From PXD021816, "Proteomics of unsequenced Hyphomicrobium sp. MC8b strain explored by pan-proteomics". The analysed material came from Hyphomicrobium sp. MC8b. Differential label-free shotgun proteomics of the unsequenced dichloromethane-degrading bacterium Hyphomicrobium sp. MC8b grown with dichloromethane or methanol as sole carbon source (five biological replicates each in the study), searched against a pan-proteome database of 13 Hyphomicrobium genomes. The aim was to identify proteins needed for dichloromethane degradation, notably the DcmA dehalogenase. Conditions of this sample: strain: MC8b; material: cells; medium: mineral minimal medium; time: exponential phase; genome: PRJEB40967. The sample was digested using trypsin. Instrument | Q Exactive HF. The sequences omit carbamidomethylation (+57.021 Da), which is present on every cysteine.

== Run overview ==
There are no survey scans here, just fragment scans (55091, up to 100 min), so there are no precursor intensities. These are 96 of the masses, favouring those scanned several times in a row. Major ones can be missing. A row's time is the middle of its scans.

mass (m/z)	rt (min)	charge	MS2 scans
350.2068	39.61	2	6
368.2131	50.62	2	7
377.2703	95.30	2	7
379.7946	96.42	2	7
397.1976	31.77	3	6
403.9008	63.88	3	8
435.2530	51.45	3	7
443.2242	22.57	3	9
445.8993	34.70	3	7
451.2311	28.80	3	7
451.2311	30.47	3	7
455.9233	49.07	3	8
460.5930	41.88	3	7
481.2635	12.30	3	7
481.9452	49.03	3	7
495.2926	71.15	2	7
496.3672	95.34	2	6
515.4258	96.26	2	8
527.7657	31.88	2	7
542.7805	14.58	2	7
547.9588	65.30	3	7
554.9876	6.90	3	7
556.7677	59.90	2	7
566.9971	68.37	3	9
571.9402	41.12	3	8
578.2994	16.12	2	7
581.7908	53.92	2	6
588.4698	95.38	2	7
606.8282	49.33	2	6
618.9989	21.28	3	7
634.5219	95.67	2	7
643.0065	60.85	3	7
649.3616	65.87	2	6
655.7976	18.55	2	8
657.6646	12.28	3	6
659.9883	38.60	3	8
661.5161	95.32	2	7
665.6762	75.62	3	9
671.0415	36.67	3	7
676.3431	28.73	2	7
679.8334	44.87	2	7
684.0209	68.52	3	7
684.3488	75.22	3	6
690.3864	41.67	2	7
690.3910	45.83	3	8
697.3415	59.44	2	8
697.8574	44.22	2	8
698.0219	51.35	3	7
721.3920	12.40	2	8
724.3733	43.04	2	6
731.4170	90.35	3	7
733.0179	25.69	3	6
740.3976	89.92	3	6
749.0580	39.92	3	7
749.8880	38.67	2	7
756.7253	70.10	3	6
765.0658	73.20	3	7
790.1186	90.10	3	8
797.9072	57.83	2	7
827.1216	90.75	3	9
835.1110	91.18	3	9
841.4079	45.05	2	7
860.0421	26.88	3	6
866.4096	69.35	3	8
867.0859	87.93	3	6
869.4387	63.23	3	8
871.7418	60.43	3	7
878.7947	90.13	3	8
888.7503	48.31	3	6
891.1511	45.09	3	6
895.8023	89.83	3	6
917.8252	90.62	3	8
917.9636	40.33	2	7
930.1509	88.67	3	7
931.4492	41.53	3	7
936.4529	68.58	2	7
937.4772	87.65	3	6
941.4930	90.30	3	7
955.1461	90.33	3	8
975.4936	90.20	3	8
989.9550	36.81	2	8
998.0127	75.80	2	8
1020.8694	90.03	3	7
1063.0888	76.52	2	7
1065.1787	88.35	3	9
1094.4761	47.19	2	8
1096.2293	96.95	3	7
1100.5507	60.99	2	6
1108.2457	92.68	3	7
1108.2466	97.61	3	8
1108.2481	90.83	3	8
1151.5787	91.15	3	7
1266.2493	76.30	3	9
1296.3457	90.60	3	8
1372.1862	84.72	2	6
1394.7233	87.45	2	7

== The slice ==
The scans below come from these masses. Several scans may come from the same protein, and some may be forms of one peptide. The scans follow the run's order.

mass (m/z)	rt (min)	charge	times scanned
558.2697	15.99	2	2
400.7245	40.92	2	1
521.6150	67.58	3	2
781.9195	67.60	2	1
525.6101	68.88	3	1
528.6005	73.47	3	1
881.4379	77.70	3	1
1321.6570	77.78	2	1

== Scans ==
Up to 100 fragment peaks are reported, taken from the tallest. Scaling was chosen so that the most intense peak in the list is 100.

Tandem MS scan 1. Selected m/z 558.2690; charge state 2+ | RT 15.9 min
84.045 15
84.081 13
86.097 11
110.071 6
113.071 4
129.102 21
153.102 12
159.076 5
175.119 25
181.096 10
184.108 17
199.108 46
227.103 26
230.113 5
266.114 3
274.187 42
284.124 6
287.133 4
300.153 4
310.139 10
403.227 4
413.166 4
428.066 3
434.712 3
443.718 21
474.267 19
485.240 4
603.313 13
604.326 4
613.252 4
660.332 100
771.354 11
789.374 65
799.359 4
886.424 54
Fragment matches: 660.332: y(6), 789.374: y(7), 886.424: y(8), 199.108: TP internal, 274.187: y(2), 227.103: PE internal, 175.119: y(1), 443.718: y(8)(2+), 474.267: y(4), 84.045: imm(E-18), 603.313: y(5), 771.354: y(7)-18, 181.096: TP-18 internal, 284.124: PEG internal, 159.076: GT internal, 230.113: b(3), 300.153: AEV internal, 485.240: y(9)-18(2+), 413.166: PEGE internal, 403.227: y(3), 266.114: PEG-18 internal, 434.712: y(8)-18(2+)
Hits: {"AGTPEGEAEVR": 0.99}

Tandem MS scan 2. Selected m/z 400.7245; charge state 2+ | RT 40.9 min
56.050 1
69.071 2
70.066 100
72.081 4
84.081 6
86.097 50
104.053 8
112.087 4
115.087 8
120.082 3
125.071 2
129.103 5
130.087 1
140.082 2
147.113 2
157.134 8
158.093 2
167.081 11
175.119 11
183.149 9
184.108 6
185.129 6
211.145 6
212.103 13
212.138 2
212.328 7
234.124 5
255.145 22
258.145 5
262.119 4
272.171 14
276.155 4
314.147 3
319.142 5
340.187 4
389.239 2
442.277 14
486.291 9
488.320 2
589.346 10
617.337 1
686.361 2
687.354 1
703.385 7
Fragment matches: 70.066: imm(P), 86.097: imm(L/I), 255.145: y(2)-17, 442.277: y(4), 272.171: y(2), 212.103: b(2), 175.119: y(1), 589.346: y(5), 183.149: IP-28 internal, 703.385: y(6), 184.108: a(2), 211.145: IP internal, 319.142: NFG internal, 234.124: NF-28 internal, 112.087: imm(R-17), 262.119: NF internal, 120.082: imm(F), 158.093: y(1)-17, 686.361: y(6)-17
Hits: {"PNFGIPR": 0.85}

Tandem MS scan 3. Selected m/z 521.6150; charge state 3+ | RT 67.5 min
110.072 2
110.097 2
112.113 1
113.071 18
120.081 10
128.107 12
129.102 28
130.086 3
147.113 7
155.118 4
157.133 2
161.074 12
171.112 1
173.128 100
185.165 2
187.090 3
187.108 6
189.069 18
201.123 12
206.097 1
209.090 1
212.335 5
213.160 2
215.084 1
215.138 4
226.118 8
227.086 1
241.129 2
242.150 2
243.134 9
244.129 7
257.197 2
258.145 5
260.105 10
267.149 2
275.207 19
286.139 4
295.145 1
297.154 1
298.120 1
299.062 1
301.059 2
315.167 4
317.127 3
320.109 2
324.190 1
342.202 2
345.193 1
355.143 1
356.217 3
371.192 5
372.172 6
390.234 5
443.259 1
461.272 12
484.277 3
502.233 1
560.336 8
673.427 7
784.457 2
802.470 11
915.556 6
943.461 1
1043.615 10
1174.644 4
Fragment matches: 173.128: a(2), 129.102: y(1)-18, 275.207: y(2), 189.069: GM internal, 201.123: b(2), 461.272: y(4), 161.074: GM-28 internal, 802.470: y(7), 1043.615: y(10), 260.105: MGA internal, 243.134: IE internal, 560.336: y(5), 673.427: y(6), 147.113: y(1), 244.129: DK internal, 187.108: y(3)-17(2+), 915.556: y(8), 390.234: y(3), 258.145: b(3), 371.192: GAIE internal, 1174.644: y(11), 315.167: ADK internal, 215.138: IE-28 internal, 286.139: VAD internal, 130.086: y(1)-17, 356.217: IEL internal, 784.457: y(7)-18, 242.150: GAI internal, 185.165: LV-28 internal, 257.197: y(2)-18, 320.109: GMM internal, 342.202: ELV internal, 213.160: LV internal, 443.259: y(4)-18, 324.190: ELV-18 internal, 171.112: IG internal
Hits: {"SIGMMGAIELVADKK": 0.99}

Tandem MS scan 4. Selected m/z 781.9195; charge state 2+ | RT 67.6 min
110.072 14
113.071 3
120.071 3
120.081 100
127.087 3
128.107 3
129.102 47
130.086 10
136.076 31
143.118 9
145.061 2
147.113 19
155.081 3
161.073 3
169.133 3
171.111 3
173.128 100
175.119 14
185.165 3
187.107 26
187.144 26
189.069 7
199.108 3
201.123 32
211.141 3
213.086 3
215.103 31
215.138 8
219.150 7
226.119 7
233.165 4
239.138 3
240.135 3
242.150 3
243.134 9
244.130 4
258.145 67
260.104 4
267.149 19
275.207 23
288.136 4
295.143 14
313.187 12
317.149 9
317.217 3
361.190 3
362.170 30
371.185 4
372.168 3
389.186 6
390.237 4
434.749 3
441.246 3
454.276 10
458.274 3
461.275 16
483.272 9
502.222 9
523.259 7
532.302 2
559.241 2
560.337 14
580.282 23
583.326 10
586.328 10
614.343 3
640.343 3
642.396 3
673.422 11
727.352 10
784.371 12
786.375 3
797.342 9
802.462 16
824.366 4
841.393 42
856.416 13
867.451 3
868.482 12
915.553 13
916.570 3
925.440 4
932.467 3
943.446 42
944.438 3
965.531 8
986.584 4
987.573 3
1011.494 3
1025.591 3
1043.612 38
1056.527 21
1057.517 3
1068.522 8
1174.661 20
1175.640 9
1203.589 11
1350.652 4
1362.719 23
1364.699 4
Same neutral mass as scan 3, at another charge and at about the same time. Recurring here: that scan's y(3), y(4), y(5), y(6), y(7), y(8), y(10) and y(11).
Fragment matches: 173.128: a(2), 258.145: b(3), 129.102: y(1)-18, 1043.612: y(10), 201.123: b(2), 275.207: y(2), 1362.719: y(13), 1174.661: y(11), 147.113: y(1), 461.275: y(4), 802.462: y(7), 560.337: y(5), 915.553: y(8), 673.422: y(6), 130.086: y(1)-17, 502.222: b(5)-18, 389.186: b(4), 390.237: y(3), 986.584: y(9), 361.190: a(4), 458.274: y(8)(2+), 242.150: GAI internal, 1025.591: y(10)-18, 240.135: b(3)-18, 559.241: b(6)-18
Hits: {"SIGMMGAIELVADKK": 0.99}
Apparently also in the isolation window: DVFFLSGTDEHGLK/2 at m/z 782.89, with 215.103: b(2), 317.217: y(3), 362.170: b(3), 454.276: y(4), 856.416: y(8), 943.446: y(9), 1056.527: y(10)

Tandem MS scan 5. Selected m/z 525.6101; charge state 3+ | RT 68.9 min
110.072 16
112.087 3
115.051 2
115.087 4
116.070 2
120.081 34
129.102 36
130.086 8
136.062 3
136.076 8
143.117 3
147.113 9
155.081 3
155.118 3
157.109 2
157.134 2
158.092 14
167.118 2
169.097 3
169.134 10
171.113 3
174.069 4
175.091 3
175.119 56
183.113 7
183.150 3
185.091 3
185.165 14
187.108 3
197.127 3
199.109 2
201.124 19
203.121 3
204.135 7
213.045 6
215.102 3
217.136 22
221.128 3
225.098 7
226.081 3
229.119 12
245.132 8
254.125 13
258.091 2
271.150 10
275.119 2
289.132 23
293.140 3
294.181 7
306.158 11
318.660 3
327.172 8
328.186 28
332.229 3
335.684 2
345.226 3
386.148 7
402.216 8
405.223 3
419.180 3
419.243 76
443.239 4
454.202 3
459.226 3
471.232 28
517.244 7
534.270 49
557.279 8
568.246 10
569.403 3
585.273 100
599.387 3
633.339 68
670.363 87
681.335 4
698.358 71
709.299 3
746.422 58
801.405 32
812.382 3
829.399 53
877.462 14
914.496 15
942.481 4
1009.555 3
Fragment matches: 585.273: b(5), 670.363: a(6), 419.243: y(3), 698.358: b(6), 633.339: y(5), 746.422: y(6), 175.119: y(1), 829.399: b(7), 534.270: y(4), 801.405: a(7), 328.186: IVD internal, 471.232: b(4), 289.132: y(2)-17, 217.136: LM-28 internal, 201.124: DL-28 internal, 877.462: y(7), 158.092: y(1)-17, 254.125: b(2)-17, 229.119: DL internal, 306.158: y(2), 271.150: b(2), 568.246: b(5)-17, 402.216: y(3)-17, 557.279: a(5), 245.132: LM internal, 517.244: y(4)-17, 681.335: b(6)-17, 942.481: b(8), 443.239: a(4), 215.102: VD internal, 112.087: imm(R-17), 187.108: VD-28 internal, 454.202: b(4)-17, 459.226: MIVD internal, 293.140: b(5)(2+), 157.109: y(1)-18
Hits: {"NRAENLMIVDLMR": 0.99}

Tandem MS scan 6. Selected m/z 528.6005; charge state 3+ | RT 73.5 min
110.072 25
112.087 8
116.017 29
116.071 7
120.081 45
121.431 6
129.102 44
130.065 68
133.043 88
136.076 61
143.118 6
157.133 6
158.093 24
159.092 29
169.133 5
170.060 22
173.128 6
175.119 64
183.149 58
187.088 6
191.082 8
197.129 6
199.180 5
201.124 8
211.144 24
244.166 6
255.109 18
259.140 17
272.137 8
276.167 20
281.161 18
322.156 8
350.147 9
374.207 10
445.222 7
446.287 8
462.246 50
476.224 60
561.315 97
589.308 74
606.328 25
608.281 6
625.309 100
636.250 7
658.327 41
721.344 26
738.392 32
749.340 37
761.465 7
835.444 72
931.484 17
Fragment matches: 625.309: y(4), 561.315: a(5), 133.043: imm(C(cam)), 589.308: b(5), 835.444: y(6), 175.119: y(1), 136.076: imm(Y), 476.224: b(4), 183.149: PL-28 internal, 462.246: y(3), 120.081: imm(F), 749.340: b(6), 738.392: y(5), 159.092: imm(W), 721.344: a(6), 158.093: y(1)-17, 211.144: PL internal, 276.167: y(2), 255.109: b(2)-17, 259.140: y(2)-17, 374.207: PLY internal, 350.147: YW internal, 112.087: imm(R-17), 272.137: b(2), 322.156: YW-28 internal, 445.222: y(3)-17, 608.281: y(4)-17
Hits: {"DRFGICPLYWTR": 0.99}

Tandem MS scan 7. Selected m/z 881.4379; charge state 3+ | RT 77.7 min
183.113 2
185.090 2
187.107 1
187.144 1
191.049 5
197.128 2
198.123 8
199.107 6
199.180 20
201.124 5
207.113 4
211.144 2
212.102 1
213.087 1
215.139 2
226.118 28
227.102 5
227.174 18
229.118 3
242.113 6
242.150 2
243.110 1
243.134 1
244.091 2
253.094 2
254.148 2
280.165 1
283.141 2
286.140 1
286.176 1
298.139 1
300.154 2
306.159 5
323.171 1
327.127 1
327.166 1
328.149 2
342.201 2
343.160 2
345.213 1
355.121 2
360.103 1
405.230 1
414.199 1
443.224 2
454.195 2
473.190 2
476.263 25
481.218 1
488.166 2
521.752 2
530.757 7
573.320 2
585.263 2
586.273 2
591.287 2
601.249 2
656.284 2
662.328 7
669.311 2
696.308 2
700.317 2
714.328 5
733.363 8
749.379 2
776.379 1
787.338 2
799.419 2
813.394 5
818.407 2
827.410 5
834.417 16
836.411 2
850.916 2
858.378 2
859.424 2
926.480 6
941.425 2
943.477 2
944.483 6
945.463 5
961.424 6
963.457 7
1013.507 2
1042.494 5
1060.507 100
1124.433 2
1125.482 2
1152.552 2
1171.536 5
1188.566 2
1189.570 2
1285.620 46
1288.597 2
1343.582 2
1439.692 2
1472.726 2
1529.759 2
Fragment matches: 1060.507: y(10), 1285.620: y(12), 226.118: PQ internal, 476.263: y(4), 199.180: a(2), 227.174: b(2), 834.417: y(8), 198.123: PQ-28 internal, 733.363: y(7), 963.457: y(9), 662.328: y(6), 530.757: y(10)(2+), 199.107: TP internal, 926.480: b(9), 227.102: PE internal, 1171.536: y(11)-17, 827.410: b(8), 306.159: y(2), 1042.494: y(10)-18, 201.124: LD-28 internal, 229.118: LD internal, 586.273: y(11)-17(2+), 343.160: DGAV internal, 591.287: y(5), 1189.570: y(11) iso1, 244.091: DGA internal, 1439.692: y(14)-18, 1188.566: y(11), 328.149: PET internal, 799.419: a(8), 473.190: LDED internal, 342.201: LLD internal, 521.752: y(10)-18(2+), 1013.507: b(10), 286.140: DAV internal, 327.166: TPQ internal, 360.103: DED internal, 405.230: y(3), 323.171: PQP internal, 187.107: VS internal
Hits: {"LLLDEDGAVSATATPQPETAADAVMR": 0.99}

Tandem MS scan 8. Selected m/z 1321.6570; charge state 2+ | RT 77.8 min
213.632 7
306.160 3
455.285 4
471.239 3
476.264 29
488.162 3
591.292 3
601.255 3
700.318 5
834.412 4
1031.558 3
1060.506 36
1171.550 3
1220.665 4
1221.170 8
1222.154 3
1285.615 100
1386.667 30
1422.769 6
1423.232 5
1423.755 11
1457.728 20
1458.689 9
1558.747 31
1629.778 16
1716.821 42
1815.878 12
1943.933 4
The same neutral mass as scan 7, in a different charge state and at about the same time. Recurring here: scan 7's y(2), y(4), y(5), y(8), y(10) and y(12).
Fragment matches: 1285.615: y(12), 1716.821: y(17), 1060.506: y(10), 1558.747: y(15), 1386.667: y(13), 476.264: y(4), 1629.778: y(16), 1815.878: y(18), 834.412: y(8), 455.285: b(4), 1943.933: y(20), 1171.550: y(11)-17, 591.292: y(5), 306.160: y(2)
Hits: {"LLLDEDGAVSATATPQPETAADAVMR": 0.99}

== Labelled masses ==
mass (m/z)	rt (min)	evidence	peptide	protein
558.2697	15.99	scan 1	AGTPEGEAEVR	Probable branched-chain-amino-acid aminotransferase (A0A1I7NQQ0)
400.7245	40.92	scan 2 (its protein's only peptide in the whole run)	PNFGIPR	Uncharacterized protein (A0A1I7NVQ0) (rests on one peptide)
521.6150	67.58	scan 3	SIGMMGAIELVADKK	-
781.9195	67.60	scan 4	SIGMMGAIELVADKK	-
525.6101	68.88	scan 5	NRAENLMIVDLMR	Probable branched-chain-amino-acid aminotransferase (A0A1I7NQQ0)
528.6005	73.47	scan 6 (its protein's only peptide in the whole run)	DRFGICPLYWTR	asparagine synthase (glutamine-hydrolyzing) (N0B5W1) (rests on one peptide)
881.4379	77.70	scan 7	LLLDEDGAVSATATPQPETAADAVMR	Probable branched-chain-amino-acid aminotransferase (A0A1I7NQQ0)
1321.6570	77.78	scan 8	LLLDEDGAVSATATPQPETAADAVMR	Probable branched-chain-amino-acid aminotransferase (A0A1I7NQQ0)

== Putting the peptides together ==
- Scans 1, 5, 7 and 8: 3 peptides of Probable branched-chain-amino-acid aminotransferase (SAMN04488557_2902, A0A1I7NQQ0, Hyphomicrobium facile). These scans cover residues 241-251, 260-272 and 476-501 of its 634 residues.